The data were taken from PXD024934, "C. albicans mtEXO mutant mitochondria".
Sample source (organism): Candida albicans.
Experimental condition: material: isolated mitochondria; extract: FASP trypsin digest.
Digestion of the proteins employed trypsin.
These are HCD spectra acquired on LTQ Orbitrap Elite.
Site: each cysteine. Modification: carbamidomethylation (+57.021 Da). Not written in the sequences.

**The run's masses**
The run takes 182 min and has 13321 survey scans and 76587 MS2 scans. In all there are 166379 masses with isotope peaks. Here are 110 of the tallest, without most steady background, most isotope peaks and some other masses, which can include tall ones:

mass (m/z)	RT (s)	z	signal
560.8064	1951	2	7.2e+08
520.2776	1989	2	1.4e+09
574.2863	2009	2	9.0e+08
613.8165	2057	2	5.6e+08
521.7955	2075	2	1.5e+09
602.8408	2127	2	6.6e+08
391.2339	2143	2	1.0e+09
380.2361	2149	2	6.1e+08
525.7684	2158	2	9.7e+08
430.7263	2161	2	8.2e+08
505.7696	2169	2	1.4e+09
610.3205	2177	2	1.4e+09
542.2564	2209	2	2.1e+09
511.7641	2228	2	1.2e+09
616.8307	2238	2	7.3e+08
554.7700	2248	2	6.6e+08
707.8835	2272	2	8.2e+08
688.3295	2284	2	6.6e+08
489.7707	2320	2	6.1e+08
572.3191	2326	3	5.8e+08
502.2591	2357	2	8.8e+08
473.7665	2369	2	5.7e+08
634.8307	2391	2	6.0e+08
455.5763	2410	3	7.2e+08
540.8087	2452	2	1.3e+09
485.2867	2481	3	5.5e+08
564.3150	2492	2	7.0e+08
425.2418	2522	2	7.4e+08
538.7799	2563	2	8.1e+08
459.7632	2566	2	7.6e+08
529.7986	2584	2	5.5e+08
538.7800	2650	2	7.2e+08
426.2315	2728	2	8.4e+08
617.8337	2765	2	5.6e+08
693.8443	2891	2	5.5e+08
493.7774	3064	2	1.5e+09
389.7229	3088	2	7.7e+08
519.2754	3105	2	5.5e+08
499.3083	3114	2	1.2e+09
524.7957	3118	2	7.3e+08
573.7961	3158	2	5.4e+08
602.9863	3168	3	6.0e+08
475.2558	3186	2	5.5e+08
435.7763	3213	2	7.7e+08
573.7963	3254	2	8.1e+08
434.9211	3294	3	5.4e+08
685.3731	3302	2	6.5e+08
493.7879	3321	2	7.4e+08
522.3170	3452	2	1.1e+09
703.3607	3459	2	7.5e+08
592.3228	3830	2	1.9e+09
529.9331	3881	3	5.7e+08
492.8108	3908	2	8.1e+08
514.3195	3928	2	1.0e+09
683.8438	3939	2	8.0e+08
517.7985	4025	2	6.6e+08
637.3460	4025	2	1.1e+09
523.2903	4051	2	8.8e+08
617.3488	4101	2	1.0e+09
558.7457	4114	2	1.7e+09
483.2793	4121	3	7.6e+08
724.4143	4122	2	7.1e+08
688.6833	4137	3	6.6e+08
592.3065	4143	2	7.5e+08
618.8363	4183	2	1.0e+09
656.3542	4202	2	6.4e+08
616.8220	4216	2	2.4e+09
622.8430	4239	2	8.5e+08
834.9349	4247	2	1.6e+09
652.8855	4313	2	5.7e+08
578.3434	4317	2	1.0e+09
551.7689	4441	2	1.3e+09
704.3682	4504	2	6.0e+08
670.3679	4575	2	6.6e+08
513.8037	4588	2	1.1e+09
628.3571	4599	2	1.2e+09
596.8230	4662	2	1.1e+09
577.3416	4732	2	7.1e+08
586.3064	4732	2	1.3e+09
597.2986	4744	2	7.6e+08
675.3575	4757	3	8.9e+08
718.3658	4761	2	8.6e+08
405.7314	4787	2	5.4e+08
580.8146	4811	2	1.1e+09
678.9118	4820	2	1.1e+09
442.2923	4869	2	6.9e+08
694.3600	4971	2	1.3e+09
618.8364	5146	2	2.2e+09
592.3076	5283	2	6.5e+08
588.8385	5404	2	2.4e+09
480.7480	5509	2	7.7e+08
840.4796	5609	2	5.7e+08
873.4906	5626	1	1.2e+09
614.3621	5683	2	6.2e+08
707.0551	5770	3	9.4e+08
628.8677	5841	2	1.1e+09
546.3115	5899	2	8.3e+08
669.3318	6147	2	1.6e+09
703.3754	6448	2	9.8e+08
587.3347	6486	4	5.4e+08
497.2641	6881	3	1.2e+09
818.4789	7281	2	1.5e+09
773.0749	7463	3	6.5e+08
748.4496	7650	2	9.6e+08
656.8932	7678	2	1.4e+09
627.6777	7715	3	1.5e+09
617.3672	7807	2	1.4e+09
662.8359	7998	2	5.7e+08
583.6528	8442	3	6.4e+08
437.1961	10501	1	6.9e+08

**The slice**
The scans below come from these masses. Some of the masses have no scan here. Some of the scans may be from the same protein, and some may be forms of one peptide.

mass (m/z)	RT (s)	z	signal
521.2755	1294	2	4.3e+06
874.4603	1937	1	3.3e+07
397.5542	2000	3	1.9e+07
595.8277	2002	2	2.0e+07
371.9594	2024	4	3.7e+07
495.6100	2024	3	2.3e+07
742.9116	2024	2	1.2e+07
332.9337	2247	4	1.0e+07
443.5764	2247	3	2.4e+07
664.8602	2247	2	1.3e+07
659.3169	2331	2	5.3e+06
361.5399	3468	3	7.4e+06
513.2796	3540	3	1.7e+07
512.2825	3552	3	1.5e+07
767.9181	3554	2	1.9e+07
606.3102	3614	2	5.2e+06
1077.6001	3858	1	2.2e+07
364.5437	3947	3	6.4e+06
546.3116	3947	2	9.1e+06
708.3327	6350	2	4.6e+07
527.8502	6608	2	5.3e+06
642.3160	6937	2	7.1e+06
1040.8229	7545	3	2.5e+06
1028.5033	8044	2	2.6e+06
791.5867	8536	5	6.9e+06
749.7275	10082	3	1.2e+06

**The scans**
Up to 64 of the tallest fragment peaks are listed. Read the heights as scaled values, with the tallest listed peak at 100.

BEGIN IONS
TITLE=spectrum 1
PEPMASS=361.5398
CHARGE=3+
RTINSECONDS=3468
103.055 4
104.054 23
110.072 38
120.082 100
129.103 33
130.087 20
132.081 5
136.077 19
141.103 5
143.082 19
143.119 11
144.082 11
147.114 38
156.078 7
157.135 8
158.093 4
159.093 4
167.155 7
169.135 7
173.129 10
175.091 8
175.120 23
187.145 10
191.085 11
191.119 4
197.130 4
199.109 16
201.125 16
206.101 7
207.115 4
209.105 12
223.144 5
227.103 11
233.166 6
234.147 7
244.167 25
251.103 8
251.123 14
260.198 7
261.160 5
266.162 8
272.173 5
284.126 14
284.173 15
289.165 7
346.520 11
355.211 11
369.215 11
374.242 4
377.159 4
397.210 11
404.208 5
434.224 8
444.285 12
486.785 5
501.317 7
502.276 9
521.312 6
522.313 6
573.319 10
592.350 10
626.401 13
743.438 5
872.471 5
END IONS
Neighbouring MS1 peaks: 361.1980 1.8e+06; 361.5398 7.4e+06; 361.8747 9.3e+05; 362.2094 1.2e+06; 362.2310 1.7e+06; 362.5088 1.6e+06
What each peak is:
147.11: y1+ +K
284.17: y2+ +H
355.21: y3+ +A
502.28: y4+ +F
573.32: y5+ +A
872.47: y8+ +EGI
397.21: b4+
129.10: y1-H2O+
130.09: y1-NH3+
266.16: y2-H2O+
369.22: a4+
284.13: internal-PEG
110.07: imm(H)
120.08: imm(F)
Sequences that fit: {"LPEGIAFAHK": "99%"}

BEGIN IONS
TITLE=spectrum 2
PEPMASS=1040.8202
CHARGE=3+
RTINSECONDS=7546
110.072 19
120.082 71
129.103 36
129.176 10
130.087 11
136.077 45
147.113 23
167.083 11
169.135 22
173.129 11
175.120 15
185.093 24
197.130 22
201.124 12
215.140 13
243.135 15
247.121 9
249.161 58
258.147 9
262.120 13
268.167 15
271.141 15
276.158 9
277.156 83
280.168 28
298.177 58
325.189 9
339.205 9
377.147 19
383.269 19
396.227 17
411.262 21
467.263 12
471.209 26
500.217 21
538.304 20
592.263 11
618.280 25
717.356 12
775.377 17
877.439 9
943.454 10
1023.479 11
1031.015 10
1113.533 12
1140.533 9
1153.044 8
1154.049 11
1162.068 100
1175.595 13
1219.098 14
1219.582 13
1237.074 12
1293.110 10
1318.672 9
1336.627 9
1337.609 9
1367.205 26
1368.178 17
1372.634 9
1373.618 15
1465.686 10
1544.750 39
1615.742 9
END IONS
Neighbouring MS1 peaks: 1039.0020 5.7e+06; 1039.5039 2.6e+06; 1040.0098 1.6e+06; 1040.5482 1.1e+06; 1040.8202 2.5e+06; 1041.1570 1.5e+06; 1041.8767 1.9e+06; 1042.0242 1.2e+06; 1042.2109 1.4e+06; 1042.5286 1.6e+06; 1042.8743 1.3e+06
What each peak is:
147.11: y1+ +K
1293.11: y22++
1336.63: y23++ +S
262.12: b2+ +FN
377.15: b3+ +D
129.10: y1-H2O+
130.09: y1-NH3+
775.38: y13-NH3++
120.08: imm(F)
Sequences that fit: {"FNDASLDEFNETLGLDKETNTEFNEVK isolated at M+1": "25%", "FNDASLDEFN(deam)ETLGLDKETNTEFNEVK": "10%", "FNDASLDEFNETLGLDKETN(deam)TEFNEVK": "10%", "FNDASLDEFNETLGLDKETNTEFN(deam)EVK": "10%"}
Deamidation and a 13C precursor both add about 1 Da.

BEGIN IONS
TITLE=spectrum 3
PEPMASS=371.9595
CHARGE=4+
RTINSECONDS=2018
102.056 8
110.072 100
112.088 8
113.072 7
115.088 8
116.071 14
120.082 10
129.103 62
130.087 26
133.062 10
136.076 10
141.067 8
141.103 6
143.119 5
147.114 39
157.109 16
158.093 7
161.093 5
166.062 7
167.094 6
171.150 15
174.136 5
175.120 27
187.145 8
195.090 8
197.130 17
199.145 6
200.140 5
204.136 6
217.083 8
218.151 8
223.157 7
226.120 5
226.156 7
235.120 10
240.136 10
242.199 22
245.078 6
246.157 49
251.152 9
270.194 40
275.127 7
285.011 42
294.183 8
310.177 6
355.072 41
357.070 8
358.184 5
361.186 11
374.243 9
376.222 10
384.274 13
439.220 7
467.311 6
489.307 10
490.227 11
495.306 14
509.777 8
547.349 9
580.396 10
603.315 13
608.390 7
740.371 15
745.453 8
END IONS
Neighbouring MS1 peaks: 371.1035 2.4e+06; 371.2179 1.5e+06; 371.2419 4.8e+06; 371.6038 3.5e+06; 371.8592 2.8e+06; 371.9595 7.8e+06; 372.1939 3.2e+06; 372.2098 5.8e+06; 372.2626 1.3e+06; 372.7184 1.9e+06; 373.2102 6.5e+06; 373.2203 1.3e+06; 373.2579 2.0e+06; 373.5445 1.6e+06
What each peak is:
175.12: y1+ +R
246.16: y2+ +A
361.19: y3+ +D
490.23: y4+ +E
603.32: y5+ +I
740.37: y6+ +H
439.22: y7++ +H
270.19: b2+ +RI
495.31: b4+ +PQ
608.39: b5+ +I
745.45: b6+ +H
157.11: y1-H2O+
158.09: y1-NH3+
242.20: a2+
467.31: a4+
580.40: a5+
102.06: imm(E)
110.07: imm(H)
112.09: imm(R-NH3)
Sequences that fit: {"RIPQIHHIEDAR": "99%"}

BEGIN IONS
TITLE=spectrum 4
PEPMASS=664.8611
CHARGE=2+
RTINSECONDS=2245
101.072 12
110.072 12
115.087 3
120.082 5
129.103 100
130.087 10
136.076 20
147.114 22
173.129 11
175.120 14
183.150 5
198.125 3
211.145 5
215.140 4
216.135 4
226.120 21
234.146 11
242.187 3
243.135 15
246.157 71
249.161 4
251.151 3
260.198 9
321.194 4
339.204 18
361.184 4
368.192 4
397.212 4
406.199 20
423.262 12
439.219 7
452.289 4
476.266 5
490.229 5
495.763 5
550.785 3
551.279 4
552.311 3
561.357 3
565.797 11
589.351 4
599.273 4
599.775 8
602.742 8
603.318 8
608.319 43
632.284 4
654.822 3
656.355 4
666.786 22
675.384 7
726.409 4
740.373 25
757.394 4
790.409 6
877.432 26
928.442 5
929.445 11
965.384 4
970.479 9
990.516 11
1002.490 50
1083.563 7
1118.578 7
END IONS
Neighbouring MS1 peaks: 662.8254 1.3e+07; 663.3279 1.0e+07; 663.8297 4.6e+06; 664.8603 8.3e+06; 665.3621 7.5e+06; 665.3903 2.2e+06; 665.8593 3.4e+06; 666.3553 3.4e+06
Compared with scan 3, this peptide measures about 156.10 Da lighter. The peaks in common include that scan's y1+, y2+, y3+, y4+, y5+, y6+ and y7++. Shifted by that mass: that scan's b4+ to 339.20 (b3+ here), b5+ to 452.29 (b4+ here), b6+ to 589.35 (b5+ here).
What each peak is:
175.12: y1+ +R
246.16: y2+ +A
361.18: y3+ +D
490.23: y4+ +E
603.32: y5+ +I
740.37: y6+ +H
877.43: y7+ +H
439.22: y7++
990.52: y8+ +I
495.76: y8++
1118.58: y9+ +Q
608.32: y10++ +P
211.15: b2+ +IP
339.20: b3+ +Q
452.29: b4+ +I
589.35: b5+ +H
726.41: b6+ +H
1083.56: b9+ +IED
550.79: y9-H2O++
551.28: y9-NH3++
321.19: b3-H2O+
183.15: a2+
561.36: a5+
476.27: internal-PQIH
101.07: imm(Q)
110.07: imm(H)
Sequences that fit: {"IPQIHHIEDAR": "99%"}

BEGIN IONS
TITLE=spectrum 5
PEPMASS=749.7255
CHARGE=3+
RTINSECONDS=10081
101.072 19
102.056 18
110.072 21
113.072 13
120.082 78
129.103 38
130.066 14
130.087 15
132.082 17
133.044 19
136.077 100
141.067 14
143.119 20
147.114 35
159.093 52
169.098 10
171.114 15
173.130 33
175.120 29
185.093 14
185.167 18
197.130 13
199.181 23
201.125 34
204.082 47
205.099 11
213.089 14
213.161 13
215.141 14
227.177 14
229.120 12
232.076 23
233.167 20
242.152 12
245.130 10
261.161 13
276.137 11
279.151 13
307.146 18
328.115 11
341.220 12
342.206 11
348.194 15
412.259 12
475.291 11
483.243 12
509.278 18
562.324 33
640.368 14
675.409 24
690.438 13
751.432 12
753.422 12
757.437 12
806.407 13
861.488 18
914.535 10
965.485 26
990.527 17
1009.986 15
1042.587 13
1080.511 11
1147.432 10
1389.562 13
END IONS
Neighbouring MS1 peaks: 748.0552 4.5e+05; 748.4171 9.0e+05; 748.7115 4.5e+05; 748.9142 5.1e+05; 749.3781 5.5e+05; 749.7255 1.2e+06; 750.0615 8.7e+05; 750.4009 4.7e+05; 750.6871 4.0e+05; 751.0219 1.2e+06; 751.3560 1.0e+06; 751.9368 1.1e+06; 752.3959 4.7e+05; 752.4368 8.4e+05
What each peak is:
147.11: y1+ +K
509.28: y4+ +TNF
965.49: y8+
483.24: y8++
1080.51: y9+ +D
213.16: b2+ +IV
341.22: b3+ +Q
412.26: b4+ +A
640.37: b6+ +ID
129.10: y1-H2O+
130.09: y1-NH3+
185.17: a2+
328.12: internal-DPD
342.21: internal-IDL
101.07: imm(Q)
120.08: imm(F)
Sequences that fit: {"IVQAIDLLDSVDPDMITNFK": "90%"}

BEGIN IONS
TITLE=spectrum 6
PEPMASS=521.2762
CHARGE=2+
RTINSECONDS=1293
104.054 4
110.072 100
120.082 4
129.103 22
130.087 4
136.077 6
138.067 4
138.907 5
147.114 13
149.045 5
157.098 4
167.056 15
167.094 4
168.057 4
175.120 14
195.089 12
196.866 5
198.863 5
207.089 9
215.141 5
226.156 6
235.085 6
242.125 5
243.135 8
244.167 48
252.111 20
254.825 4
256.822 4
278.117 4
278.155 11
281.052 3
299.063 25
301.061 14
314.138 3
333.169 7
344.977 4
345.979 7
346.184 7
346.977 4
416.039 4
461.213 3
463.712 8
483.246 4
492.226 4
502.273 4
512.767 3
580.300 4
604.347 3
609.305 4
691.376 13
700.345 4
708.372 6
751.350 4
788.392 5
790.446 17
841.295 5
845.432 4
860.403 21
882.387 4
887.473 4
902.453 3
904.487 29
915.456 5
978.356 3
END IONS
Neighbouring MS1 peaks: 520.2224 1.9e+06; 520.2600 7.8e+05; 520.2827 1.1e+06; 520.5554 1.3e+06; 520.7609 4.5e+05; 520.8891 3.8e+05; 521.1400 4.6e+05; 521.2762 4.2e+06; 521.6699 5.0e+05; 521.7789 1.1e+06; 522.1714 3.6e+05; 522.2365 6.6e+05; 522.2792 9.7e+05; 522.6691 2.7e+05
What each peak is:
175.12: y1+ +R
604.35: y5+
691.38: y6+ +S
790.45: y7+ +V
904.49: y8+ +N
252.11: b2+ +HN
887.47: y8-NH3+
235.09: b2-NH3+
333.17: b3-H2O+
512.77: p-NH3++
110.07: imm(H)
Sequences that fit: {"HNVSTTINR": "99%"}

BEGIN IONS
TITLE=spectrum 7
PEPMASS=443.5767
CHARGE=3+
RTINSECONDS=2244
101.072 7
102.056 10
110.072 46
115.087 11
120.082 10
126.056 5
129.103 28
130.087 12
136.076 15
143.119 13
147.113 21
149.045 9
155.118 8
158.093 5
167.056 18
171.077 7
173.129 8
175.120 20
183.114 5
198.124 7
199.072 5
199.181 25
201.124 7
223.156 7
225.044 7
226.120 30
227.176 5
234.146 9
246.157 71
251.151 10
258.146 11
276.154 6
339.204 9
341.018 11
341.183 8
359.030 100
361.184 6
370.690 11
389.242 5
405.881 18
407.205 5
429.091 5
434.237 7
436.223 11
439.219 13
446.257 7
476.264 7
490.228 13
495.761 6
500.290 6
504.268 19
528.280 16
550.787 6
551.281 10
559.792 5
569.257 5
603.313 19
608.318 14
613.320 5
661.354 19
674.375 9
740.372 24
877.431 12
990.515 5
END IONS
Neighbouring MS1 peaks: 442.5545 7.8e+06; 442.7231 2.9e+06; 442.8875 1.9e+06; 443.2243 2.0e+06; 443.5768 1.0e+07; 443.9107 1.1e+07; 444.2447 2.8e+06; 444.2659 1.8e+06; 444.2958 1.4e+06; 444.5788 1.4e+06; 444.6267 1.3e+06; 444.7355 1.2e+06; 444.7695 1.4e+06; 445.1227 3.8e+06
The same neutral mass as scan 4, at another charge and at about the same time. Shared peaks include scan 4's y4+, y5+, y6+, y7+, y7++, y8+, y8++ and y10++.
What each peak is:
175.12: y1+ +R
246.16: y2+ +A
361.18: y3+ +D
490.23: y4+ +E
603.31: y5+ +I
740.37: y6+ +H
370.69: y6++
877.43: y7+ +H
439.22: y7++
990.52: y8+ +I
495.76: y8++
559.79: y9++ +Q
608.32: y10++ +P
405.88: y10+++
339.20: b3+ +IPQ
158.09: y1-NH3+
550.79: y9-H2O++
551.28: y9-NH3++
476.26: internal-PQIH
613.32: internal-PQIHH
101.07: imm(Q)
102.06: imm(E)
110.07: imm(H)
Sequences that fit: {"IPQIHHIEDAR": "99%"}

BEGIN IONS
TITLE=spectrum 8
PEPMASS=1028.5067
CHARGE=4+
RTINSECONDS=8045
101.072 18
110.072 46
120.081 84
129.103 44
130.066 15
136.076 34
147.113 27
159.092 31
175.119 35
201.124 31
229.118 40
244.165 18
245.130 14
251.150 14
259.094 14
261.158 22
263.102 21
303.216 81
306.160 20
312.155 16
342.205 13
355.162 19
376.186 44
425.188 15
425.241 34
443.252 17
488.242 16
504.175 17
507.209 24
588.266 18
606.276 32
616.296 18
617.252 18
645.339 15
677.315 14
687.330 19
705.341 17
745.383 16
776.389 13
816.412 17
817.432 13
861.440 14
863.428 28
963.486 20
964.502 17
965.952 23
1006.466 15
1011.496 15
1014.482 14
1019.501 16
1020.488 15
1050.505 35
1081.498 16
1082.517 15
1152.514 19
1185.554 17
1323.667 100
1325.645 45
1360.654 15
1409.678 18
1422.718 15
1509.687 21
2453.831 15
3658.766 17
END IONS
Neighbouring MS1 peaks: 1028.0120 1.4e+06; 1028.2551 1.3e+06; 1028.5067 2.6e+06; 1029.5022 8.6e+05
What each peak is:
175.12: y1+ +R
303.22: y2+ +K
745.38: y6+
816.41: y7+ +A
963.49: y8+ +F
1050.51: y9+ +S
687.33: y11++ +WH
965.95: y17++
1006.47: y27+++
229.12: b2+ +LD
342.21: b3+ +I
443.25: b4+ +T
863.43: b16++
425.24: b4-H2O+
201.12: a2+
110.07: imm(H)
120.08: imm(F)
136.08: imm(Y)
159.09: imm(W)
Sequences that fit: {"LDITIVADHLPGDIDHTYTSPFAGANWHSFATPEDKR isolated at M+3": "60%", "LDITIVADHLPGDIDHTYTSPFAGAN(deam)WHSFATPEDKR isolated at M+2": "25%"}
Deamidation and a 13C precursor both add about 1 Da.

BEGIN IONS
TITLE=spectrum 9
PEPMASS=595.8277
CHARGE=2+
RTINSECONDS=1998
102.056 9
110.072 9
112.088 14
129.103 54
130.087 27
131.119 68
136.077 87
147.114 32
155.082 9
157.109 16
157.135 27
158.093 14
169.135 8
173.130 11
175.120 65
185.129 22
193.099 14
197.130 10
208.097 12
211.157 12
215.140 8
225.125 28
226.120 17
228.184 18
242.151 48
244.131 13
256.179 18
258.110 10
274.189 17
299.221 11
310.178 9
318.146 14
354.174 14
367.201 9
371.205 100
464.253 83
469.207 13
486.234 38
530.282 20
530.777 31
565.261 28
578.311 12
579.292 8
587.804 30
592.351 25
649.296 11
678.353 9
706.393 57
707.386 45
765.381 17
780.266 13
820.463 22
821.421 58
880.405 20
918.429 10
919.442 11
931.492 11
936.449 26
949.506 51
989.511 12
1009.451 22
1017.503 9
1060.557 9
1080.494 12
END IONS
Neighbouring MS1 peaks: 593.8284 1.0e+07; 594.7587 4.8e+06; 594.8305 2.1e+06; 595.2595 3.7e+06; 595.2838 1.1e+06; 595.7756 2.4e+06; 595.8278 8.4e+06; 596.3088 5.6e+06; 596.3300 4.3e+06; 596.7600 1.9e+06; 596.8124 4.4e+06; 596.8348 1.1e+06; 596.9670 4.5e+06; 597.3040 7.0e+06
What each peak is:
147.11: y1+ +K
310.18: y2+ +Y
367.20: y3+ +G
464.25: y4+ +P
592.35: y5+ +K
820.46: y7+ +ID
949.51: y8+ +E
242.15: b2+ +LQ
129.10: y1-H2O+
130.09: y1-NH3+
931.49: y8-H2O+
530.28: y9-H2O++
530.78: y9-NH3++
225.13: b2-NH3+
318.15: internal-PGY
102.06: imm(E)
136.08: imm(Y)
Sequences that fit: {"LQEIDKPGYK": "99%"}

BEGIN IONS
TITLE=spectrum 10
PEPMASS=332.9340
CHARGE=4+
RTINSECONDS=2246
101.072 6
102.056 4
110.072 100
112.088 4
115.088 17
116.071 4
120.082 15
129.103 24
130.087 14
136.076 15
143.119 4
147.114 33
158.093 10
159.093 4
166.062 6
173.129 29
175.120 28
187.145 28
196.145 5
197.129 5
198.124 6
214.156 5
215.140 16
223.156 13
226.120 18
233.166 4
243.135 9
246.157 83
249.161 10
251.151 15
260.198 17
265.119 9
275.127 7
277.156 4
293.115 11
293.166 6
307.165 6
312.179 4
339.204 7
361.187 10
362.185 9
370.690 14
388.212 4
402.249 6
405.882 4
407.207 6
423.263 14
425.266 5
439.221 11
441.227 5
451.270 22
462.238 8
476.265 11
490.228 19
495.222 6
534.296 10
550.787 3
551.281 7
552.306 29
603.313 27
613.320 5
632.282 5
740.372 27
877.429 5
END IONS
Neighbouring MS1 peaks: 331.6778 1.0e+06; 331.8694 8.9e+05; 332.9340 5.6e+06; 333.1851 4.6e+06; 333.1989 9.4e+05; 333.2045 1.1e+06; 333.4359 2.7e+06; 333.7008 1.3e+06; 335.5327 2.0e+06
The same neutral mass as scan 4, in a different charge state and at about the same time. Recurring here: scan 4's y1+, y2+, y3+, y4+, y5+, y6+, y7+ and y7++.
What each peak is:
175.12: y1+ +R
246.16: y2+ +A
361.19: y3+ +D
490.23: y4+ +E
603.31: y5+ +I
740.37: y6+ +H
370.69: y6++
877.43: y7+ +H
439.22: y7++
405.88: y10+++ +PQI
339.20: b3+ +IPQ
158.09: y1-NH3+
550.79: y9-H2O++
551.28: y9-NH3++
198.12: internal-PQ-CO
215.14: internal-IE-CO
223.16: internal-IH-CO
226.12: internal-PQ
243.14: internal-IE
251.15: internal-IH
275.13: internal-HH
388.21: internal-IHH
476.27: internal-PQIH
495.22: internal-HIED
613.32: internal-PQIHH
101.07: imm(Q)
102.06: imm(E)
110.07: imm(H)
112.09: imm(R-NH3)
Sequences that fit: {"IPQIHHIEDAR": "99%"}

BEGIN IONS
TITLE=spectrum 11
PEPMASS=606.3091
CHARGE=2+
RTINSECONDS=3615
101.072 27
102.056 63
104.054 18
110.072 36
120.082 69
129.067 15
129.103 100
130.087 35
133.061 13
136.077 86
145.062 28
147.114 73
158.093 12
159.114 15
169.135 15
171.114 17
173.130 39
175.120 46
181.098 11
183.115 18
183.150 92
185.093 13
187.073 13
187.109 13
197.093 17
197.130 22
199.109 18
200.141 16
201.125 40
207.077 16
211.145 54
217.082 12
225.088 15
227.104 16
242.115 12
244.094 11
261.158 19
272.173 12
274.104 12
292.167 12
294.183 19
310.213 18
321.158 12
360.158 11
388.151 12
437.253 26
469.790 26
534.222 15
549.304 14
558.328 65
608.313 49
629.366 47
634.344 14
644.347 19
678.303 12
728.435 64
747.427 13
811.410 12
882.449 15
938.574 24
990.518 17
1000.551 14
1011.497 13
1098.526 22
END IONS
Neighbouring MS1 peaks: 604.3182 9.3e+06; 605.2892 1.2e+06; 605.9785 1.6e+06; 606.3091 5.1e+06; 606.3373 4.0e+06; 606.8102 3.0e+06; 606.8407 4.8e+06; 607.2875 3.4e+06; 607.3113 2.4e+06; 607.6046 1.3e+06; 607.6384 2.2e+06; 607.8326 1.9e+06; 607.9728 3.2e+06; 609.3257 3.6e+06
What each peak is:
147.11: y1+ +K
294.18: y2+ +F
811.41: y6+
882.45: y7+ +A
1011.50: y8+ +E
1098.53: y9+ +S
201.13: b2+ +IS
129.10: y1-H2O+
130.09: y1-NH3+
183.12: b2-H2O+
173.13: a2+
101.07: imm(Q)
102.06: imm(E)
120.08: imm(F)
Sequences that fit: {"ISEANQQFFK": "99%"}
Likely interfering peptide: SGEPIVAPSLNK, charge 2, m/z 606.34; its peaks: b2+ 145.06, y2+ 261.16, b3+ 274.10, y5+ 558.33, y6+ 629.37, y7+ 728.44, y9+ 938.57

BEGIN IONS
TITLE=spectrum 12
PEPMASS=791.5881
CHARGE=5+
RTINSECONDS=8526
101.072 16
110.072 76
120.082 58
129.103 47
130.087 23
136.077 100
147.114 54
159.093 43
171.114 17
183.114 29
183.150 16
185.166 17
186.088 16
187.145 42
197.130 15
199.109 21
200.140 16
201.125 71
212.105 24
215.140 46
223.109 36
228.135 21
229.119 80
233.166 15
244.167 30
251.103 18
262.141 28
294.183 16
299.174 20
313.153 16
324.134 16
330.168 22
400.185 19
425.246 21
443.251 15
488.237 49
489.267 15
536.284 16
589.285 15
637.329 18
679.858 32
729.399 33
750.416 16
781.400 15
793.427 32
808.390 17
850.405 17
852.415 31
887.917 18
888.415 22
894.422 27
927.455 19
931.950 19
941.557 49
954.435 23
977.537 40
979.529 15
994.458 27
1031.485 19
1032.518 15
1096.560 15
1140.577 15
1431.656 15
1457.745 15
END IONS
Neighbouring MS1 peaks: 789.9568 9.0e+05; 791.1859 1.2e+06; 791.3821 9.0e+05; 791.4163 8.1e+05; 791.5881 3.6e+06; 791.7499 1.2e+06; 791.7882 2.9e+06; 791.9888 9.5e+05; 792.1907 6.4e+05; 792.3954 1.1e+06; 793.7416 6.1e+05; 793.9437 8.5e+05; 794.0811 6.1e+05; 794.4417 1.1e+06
What each peak is:
147.11: y1+ +K
262.14: y2+ +D
488.24: y4+ +PE
589.29: y5+ +T
894.42: y8+ +SFA
1031.49: y9+ +H
887.92: y16++
954.44: y26+++
229.12: b2+ +LD
443.25: b4+ +IT
129.10: y1-H2O+
130.09: y1-NH3+
425.25: b4-H2O+
201.13: a2+
171.11: internal-VA
186.09: internal-AN
187.15: internal-IT-CO
197.13: internal-IT-H2O
199.11: internal-TP
215.14: internal-IT
324.13: internal-ADH
330.17: internal-DIT
110.07: imm(H)
120.08: imm(F)
136.08: imm(Y)
159.09: imm(W)
888.42: y16++ 13C
Sequences that fit: {"LDITIVADHLPGDIDHTYTSPFAGANWHSFATPEDK isolated at M+2": "85%"}

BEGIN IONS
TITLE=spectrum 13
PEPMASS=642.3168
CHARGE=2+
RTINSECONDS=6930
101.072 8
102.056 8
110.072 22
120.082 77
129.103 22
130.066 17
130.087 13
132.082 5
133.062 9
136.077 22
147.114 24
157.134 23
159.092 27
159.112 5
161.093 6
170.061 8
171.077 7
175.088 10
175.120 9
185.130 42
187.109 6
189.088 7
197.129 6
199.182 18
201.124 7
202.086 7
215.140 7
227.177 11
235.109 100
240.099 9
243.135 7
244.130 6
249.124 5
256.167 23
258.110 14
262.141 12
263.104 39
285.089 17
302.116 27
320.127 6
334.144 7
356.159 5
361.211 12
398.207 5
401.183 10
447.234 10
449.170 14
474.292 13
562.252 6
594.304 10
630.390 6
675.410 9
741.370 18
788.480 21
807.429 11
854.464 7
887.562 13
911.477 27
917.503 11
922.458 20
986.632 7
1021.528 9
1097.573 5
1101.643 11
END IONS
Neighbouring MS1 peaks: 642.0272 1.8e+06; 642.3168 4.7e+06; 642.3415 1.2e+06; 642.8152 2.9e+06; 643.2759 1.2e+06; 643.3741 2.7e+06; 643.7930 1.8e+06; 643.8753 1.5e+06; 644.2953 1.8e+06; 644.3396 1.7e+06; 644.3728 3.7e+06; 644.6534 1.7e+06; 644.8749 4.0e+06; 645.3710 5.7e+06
What each peak is:
147.11: y1+ +K
262.14: y2+ +D
361.21: y3+ +V
474.29: y4+ +I
807.43: y7+ +GFE
922.46: y8+ +D
1021.53: y9+ +V
263.10: b2+ +DF
129.10: y1-H2O+
130.09: y1-NH3+
244.13: y2-H2O+
235.11: a2+
320.13: internal-DGF
334.14: internal-GFE
449.17: internal-DGFE
102.06: imm(E)
120.08: imm(F)
Sequences that fit: {"DFVDGFEIVDK": "99%"}

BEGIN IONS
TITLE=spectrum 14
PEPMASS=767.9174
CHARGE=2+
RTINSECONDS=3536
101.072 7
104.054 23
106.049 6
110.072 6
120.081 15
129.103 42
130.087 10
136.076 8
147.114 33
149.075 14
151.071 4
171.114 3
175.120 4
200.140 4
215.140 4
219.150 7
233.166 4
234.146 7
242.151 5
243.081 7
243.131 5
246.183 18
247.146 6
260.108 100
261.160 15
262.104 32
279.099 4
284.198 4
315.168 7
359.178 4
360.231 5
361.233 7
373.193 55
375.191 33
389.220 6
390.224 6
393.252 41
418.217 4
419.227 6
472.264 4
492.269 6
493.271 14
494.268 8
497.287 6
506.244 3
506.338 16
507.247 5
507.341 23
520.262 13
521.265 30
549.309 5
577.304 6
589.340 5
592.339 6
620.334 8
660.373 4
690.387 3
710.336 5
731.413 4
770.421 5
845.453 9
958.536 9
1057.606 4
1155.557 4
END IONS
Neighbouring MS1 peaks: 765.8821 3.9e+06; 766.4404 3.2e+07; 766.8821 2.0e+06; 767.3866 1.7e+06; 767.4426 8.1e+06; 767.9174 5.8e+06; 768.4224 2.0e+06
What each peak is:
147.11: y1+ +K
234.15: y2+ +S
419.23: y4+ +NA
589.34: y6+ +GL
660.37: y7+ +A
731.41: y8+ +A
845.45: y9+ +N
958.54: y10+ +I
1057.61: y11+ +V
200.14: b2+ +KA
315.17: b3+ +D
577.30: b5+ +YV
690.39: b6+ +I
129.10: y1-H2O+
130.09: y1-NH3+
549.31: a5+
136.08: imm(Y)
Sequences that fit: {"KADYVINAAGLNASK": "99%"}

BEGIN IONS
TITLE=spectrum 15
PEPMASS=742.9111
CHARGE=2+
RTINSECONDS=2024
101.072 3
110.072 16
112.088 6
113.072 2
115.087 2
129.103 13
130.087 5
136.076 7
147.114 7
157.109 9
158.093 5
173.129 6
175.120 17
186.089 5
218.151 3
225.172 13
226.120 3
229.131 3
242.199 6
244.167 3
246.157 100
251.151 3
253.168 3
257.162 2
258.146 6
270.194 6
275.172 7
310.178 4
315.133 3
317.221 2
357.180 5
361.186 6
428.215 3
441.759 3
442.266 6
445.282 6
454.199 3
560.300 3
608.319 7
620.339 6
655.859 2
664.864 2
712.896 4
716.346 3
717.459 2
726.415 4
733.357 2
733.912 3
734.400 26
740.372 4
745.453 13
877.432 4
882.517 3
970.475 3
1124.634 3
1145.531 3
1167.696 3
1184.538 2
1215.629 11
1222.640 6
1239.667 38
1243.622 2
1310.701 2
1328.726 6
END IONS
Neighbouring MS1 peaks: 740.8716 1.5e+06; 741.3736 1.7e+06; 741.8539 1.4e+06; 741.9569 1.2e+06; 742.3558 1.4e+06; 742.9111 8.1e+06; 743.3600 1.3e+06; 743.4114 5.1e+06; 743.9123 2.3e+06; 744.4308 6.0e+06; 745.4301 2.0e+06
Same neutral mass as scan 3, in a different charge state and at about the same time. The peaks in common include that scan's b2+, b6+, y1+, y2+, y3+ and y6+.
What each peak is:
175.12: y1+ +R
246.16: y2+ +A
361.19: y3+ +D
740.37: y6+ +HIE
877.43: y7+ +H
1215.63: y10+ +PQI
608.32: y10++
1328.73: y11+ +I
664.86: y11++
270.19: b2+ +RI
745.45: b6+
882.52: b7+ +H
441.76: b7++
1124.63: b9+ +IE
1239.67: b10+ +D
620.34: b10++
1310.70: b11+ +A
655.86: b11++
157.11: y1-H2O+
158.09: y1-NH3+
229.13: y2-NH3+
253.17: b2-NH3+
1222.64: b10-NH3+
242.20: a2+
717.46: a6+
733.91: p-H2O++
734.40: p-NH3++
226.12: internal-PQ
251.15: internal-IH
101.07: imm(Q)
110.07: imm(H)
112.09: imm(R-NH3)
Sequences that fit: {"RIPQIHHIEDAR": "99%"}

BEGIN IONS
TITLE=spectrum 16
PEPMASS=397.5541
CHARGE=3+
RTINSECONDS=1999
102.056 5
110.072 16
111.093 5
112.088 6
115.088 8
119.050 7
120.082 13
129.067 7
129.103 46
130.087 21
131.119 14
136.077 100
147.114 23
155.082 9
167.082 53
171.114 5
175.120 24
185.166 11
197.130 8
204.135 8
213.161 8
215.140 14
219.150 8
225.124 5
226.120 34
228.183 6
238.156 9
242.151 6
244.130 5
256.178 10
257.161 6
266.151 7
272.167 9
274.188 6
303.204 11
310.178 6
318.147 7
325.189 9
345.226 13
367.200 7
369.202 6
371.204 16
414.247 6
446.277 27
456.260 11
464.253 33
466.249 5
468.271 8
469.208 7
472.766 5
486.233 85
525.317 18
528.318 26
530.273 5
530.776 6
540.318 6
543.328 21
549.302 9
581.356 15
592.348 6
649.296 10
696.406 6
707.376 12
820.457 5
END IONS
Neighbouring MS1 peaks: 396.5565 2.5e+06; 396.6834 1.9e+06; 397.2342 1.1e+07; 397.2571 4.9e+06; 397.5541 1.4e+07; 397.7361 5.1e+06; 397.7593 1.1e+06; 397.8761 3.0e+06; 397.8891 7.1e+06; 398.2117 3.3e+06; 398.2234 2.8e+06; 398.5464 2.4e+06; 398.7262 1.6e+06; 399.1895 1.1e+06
The same neutral mass as scan 9, in a different charge state and at about the same time. The peaks in common include scan 9's b2+, y1+, y2+, y3+, y4+, y5+ and y7+.
What each peak is:
147.11: y1+ +K
310.18: y2+ +Y
367.20: y3+ +G
464.25: y4+ +P
592.35: y5+ +K
707.38: y6+ +D
820.46: y7+ +I
242.15: b2+ +LQ
129.10: y1-H2O+
130.09: y1-NH3+
466.25: y8-H2O++
530.78: y9-NH3++
225.12: b2-NH3+
318.15: internal-PGY
102.06: imm(E)
136.08: imm(Y)
Sequences that fit: {"LQEIDKPGYK": "99%"}

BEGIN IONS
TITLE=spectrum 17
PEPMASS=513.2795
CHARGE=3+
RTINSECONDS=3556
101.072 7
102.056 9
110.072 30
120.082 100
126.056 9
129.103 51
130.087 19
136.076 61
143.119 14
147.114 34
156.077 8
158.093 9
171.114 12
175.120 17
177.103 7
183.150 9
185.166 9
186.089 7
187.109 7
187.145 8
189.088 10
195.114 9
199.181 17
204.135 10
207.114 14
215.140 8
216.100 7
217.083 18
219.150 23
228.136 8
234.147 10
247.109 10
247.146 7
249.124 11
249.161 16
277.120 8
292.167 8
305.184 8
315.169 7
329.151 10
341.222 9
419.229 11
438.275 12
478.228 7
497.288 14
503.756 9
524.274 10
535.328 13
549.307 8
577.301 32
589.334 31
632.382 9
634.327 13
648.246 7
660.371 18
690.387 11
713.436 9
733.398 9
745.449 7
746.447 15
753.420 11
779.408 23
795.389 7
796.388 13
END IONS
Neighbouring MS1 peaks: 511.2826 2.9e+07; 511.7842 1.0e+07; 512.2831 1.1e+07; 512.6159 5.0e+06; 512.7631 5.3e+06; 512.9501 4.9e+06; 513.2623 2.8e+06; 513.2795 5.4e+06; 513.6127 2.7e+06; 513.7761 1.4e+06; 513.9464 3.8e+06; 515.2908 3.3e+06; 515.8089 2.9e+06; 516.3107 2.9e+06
What each peak is:
147.11: y1+ +K
234.15: y2+ +S
305.18: y3+ +A
419.23: y4+ +N
589.33: y6+ +GL
660.37: y7+ +A
315.17: b3+ +KAD
478.23: b4+ +Y
577.30: b5+ +V
690.39: b6+ +I
129.10: y1-H2O+
130.09: y1-NH3+
549.31: a5+
136.08: imm(Y)
Sequences that fit: {"KADYVIN(deam)AAGLNASK isolated at M+2": "85%"}

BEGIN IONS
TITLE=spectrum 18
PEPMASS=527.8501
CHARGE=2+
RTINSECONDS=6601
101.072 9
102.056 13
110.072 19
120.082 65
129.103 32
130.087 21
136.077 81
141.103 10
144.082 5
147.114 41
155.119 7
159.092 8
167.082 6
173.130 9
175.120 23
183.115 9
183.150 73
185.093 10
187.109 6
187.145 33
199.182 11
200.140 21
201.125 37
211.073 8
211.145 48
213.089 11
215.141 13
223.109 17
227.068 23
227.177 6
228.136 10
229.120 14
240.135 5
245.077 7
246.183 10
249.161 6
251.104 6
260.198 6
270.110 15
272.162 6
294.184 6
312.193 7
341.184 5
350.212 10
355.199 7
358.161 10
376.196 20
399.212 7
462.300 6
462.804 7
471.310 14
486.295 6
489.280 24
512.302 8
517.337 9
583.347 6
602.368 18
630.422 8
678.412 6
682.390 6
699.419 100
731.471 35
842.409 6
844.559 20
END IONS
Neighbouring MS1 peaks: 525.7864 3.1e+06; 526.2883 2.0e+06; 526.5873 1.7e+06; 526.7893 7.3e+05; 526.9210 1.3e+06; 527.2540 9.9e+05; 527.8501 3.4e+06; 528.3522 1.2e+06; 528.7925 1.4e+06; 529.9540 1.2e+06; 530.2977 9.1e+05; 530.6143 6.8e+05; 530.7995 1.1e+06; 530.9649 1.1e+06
What each peak is:
147.11: y1+ +K
246.18: y2+ +V
517.34: y5+ +SAI
630.42: y6+ +L
731.47: y7+ +T
844.56: y8+ +L
471.31: y9++ +P
211.15: b2+ +LP
129.10: y1-H2O+
130.09: y1-NH3+
462.30: y9-H2O++
183.15: a2+
272.16: internal-LSA
294.18: internal-PLT-H2O
312.19: internal-PLT
583.35: internal-PLTLSA
462.80: y9-H2O++ 13C
Sequences that fit: {"LPLTLSAIVK": "99%"}

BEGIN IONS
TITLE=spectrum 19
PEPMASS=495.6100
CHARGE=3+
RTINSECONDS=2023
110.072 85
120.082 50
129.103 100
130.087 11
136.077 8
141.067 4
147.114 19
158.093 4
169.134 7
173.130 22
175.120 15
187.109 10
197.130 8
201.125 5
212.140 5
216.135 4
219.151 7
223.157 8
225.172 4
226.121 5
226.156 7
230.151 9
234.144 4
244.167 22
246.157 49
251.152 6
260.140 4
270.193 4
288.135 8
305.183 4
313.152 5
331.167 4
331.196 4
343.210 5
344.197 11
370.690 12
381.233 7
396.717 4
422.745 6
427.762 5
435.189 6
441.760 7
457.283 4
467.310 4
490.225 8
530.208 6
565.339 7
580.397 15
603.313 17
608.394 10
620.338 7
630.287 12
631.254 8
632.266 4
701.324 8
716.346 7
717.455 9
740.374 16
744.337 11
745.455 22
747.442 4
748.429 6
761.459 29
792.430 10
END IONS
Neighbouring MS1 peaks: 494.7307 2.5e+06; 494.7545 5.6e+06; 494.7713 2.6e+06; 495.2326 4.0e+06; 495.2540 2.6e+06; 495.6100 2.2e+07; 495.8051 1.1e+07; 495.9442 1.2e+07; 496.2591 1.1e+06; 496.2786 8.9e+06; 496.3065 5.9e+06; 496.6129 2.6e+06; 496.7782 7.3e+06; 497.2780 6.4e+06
The same neutral mass as scan 15, at another charge and at about the same time. Shared peaks include that scan's b2+, b6+, b7++, b10++, y1+, y2+ and y6+.
What each peak is:
175.12: y1+ +R
246.16: y2+ +A
490.23: y4+ +ED
603.31: y5+ +I
740.37: y6+ +H
370.69: y6++
270.19: b2+ +RI
608.39: b5+ +PQI
745.46: b6+ +H
441.76: b7++ +H
620.34: b10++ +IED
158.09: y1-NH3+
580.40: a5+
717.46: a6+
110.07: imm(H)
Sequences that fit: {"RIPQIHHIEDAR": "99%"}

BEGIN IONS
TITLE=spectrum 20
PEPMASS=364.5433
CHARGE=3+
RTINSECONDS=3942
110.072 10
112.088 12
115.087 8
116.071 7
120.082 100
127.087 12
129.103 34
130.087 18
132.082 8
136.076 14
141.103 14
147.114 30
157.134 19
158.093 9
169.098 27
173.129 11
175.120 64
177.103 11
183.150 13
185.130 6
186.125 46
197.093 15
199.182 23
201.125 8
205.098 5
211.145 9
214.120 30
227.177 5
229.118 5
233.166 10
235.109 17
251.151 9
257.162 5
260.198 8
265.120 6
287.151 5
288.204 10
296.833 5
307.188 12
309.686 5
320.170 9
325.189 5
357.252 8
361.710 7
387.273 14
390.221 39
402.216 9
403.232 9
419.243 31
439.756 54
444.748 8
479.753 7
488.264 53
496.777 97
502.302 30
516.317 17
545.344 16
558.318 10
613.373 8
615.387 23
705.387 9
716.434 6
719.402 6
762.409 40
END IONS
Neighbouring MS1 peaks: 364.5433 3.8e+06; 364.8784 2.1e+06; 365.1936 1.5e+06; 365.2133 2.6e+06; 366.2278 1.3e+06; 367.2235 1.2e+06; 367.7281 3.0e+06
What each peak is:
175.12: y1+ +R
419.24: y3+ +PF
361.71: y5++ +FR
390.22: y6++ +G
439.76: y7++ +V
496.78: y8++ +N
214.12: b2+ +VN
158.09: y1-NH3+
402.22: y3-NH3+
558.32: y4-NH3+
705.39: y5-NH3+
762.41: y6-NH3+
488.26: y8-NH3++
197.09: b2-NH3+
186.13: a2+
177.10: internal-GF-CO
205.10: internal-GF
112.09: imm(R-NH3)
120.08: imm(F)
Sequences that fit: {"VNVGFRPFR": "99%"}

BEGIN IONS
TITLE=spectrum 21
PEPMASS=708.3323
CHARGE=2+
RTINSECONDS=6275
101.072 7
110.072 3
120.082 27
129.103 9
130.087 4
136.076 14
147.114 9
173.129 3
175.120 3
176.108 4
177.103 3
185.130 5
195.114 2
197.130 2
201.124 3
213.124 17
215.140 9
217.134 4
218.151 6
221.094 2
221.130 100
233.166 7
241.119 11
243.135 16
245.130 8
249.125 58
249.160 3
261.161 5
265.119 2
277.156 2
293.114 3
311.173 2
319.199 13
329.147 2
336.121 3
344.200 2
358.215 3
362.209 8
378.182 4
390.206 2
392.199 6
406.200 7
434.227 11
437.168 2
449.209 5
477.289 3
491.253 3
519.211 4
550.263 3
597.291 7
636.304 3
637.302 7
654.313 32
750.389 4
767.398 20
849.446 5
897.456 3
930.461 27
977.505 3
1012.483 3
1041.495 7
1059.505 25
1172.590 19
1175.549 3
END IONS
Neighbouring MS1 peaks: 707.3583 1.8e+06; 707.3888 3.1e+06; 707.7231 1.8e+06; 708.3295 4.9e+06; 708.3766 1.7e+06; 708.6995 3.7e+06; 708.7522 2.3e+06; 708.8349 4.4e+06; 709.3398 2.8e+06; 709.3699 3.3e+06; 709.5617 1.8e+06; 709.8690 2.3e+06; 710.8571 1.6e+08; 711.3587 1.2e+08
What each peak is: no ion series assigned
Sequences that fit: none found

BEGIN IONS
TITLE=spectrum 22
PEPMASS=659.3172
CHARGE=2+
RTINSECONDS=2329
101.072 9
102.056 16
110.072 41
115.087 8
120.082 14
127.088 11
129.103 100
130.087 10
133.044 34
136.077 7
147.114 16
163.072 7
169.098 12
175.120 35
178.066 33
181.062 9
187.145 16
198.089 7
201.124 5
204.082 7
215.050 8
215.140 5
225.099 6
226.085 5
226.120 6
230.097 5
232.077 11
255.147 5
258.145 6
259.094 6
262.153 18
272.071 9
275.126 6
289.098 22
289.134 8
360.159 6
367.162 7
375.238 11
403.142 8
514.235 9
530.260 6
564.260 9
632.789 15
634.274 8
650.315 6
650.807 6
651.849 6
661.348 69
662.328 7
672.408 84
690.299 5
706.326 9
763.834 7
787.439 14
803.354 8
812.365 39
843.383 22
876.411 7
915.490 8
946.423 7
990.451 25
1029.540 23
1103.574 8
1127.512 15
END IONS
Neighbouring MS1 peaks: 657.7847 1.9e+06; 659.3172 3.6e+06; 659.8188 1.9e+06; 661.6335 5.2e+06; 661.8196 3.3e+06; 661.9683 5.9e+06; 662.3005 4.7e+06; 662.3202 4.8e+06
What each peak is:
175.12: y1+ +R
262.15: y2+ +S
375.24: y3+ +I
672.41: y6+ +PSL
787.44: y7+ +D
915.49: y8+ +Q
1029.54: y9+ +N
289.10: b2+ +CQ
403.14: b3+ +N
272.07: b2-NH3+
133.04: a1+
650.32: p-H2O++
650.81: p-NH3++
101.07: imm(Q)
Sequences that fit: {"CQNQDPSLISR": "99%"}

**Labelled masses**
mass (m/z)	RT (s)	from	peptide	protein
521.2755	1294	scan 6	HNVSTTINR	TIP20
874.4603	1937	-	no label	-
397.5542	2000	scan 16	LQEIDKPGYK	DAO1
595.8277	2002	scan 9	LQEIDKPGYK	DAO1
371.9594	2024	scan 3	RIPQIHHIEDAR	DAO1
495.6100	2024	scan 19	RIPQIHHIEDAR	DAO1
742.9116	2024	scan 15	RIPQIHHIEDAR	DAO1
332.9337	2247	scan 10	IPQIHHIEDAR	DAO1
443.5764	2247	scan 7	IPQIHHIEDAR	DAO1
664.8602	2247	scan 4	IPQIHHIEDAR	DAO1
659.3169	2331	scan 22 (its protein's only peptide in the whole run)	CQNQDPSLISR	Brl1/Brr6 domain-containing protein (A0A1D8PKQ4) (rests on one peptide)
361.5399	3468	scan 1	LPEGIAFAHK	DAO1
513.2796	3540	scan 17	KADYVIN(deam)AAGLNASK isolated at M+2	DAO1
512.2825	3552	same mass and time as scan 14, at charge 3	KADYVINAAGLNASK	DAO1
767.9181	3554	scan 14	KADYVINAAGLNASK	DAO1
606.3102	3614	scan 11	ISEANQQFFK	Vacuolar protein 14 C-terminal Fig4-binding domain-containing protein (Q5A352)
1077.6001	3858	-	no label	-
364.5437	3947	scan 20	VNVGFRPFR	DAO1
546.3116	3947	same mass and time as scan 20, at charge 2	VNVGFRPFR	DAO1
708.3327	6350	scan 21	no label	-
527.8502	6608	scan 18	LPLTLSAIVK	Vacuolar protein 14 C-terminal Fig4-binding domain-containing protein (Q5A352)
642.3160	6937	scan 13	DFVDGFEIVDK	DAO1
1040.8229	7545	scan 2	FNDASLDEFNETLGLDKETNTEFNEVK isolated at M+1 (only a guess)	Vacuolar protein 14 C-terminal Fig4-binding domain-containing protein (Q5A352), if the peptide is right
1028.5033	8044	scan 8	LDITIVADHLPGDIDHTYTSPFAGANWHSFATPEDKR isolated at M+3 (uncertain)	DAO1
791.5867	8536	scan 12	LDITIVADHLPGDIDHTYTSPFAGANWHSFATPEDK isolated at M+2	DAO1
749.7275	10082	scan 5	IVQAIDLLDSVDPDMITNFK	TIP20

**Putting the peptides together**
- Scans 1, 3, 4, 7, 8, 9, 10, 12, 13, 14, 15, 16, 17, 19 and 20: 9 peptides of Dao1p (DAO1, A0A1D8PD33). These scans cover residues 27-73, 117-127, 130-139, 167-178, 186-200 and 302-310 of its 361 residues.
- Scans 5 and 6: 2 peptides of Tip20p (TIP20, A0A1D8PP62). These scans cover residues 110-118 and 722-741 of its 784 residues.
- Scans 11 and 18: 2 peptides of Vacuolar protein 14 C-terminal Fig4-binding domain-containing protein (CAALFM_CR08430WA, Q5A352). These scans cover residues 522-531 and 596-605 of its 890 residues. Scan 2 may belong here too.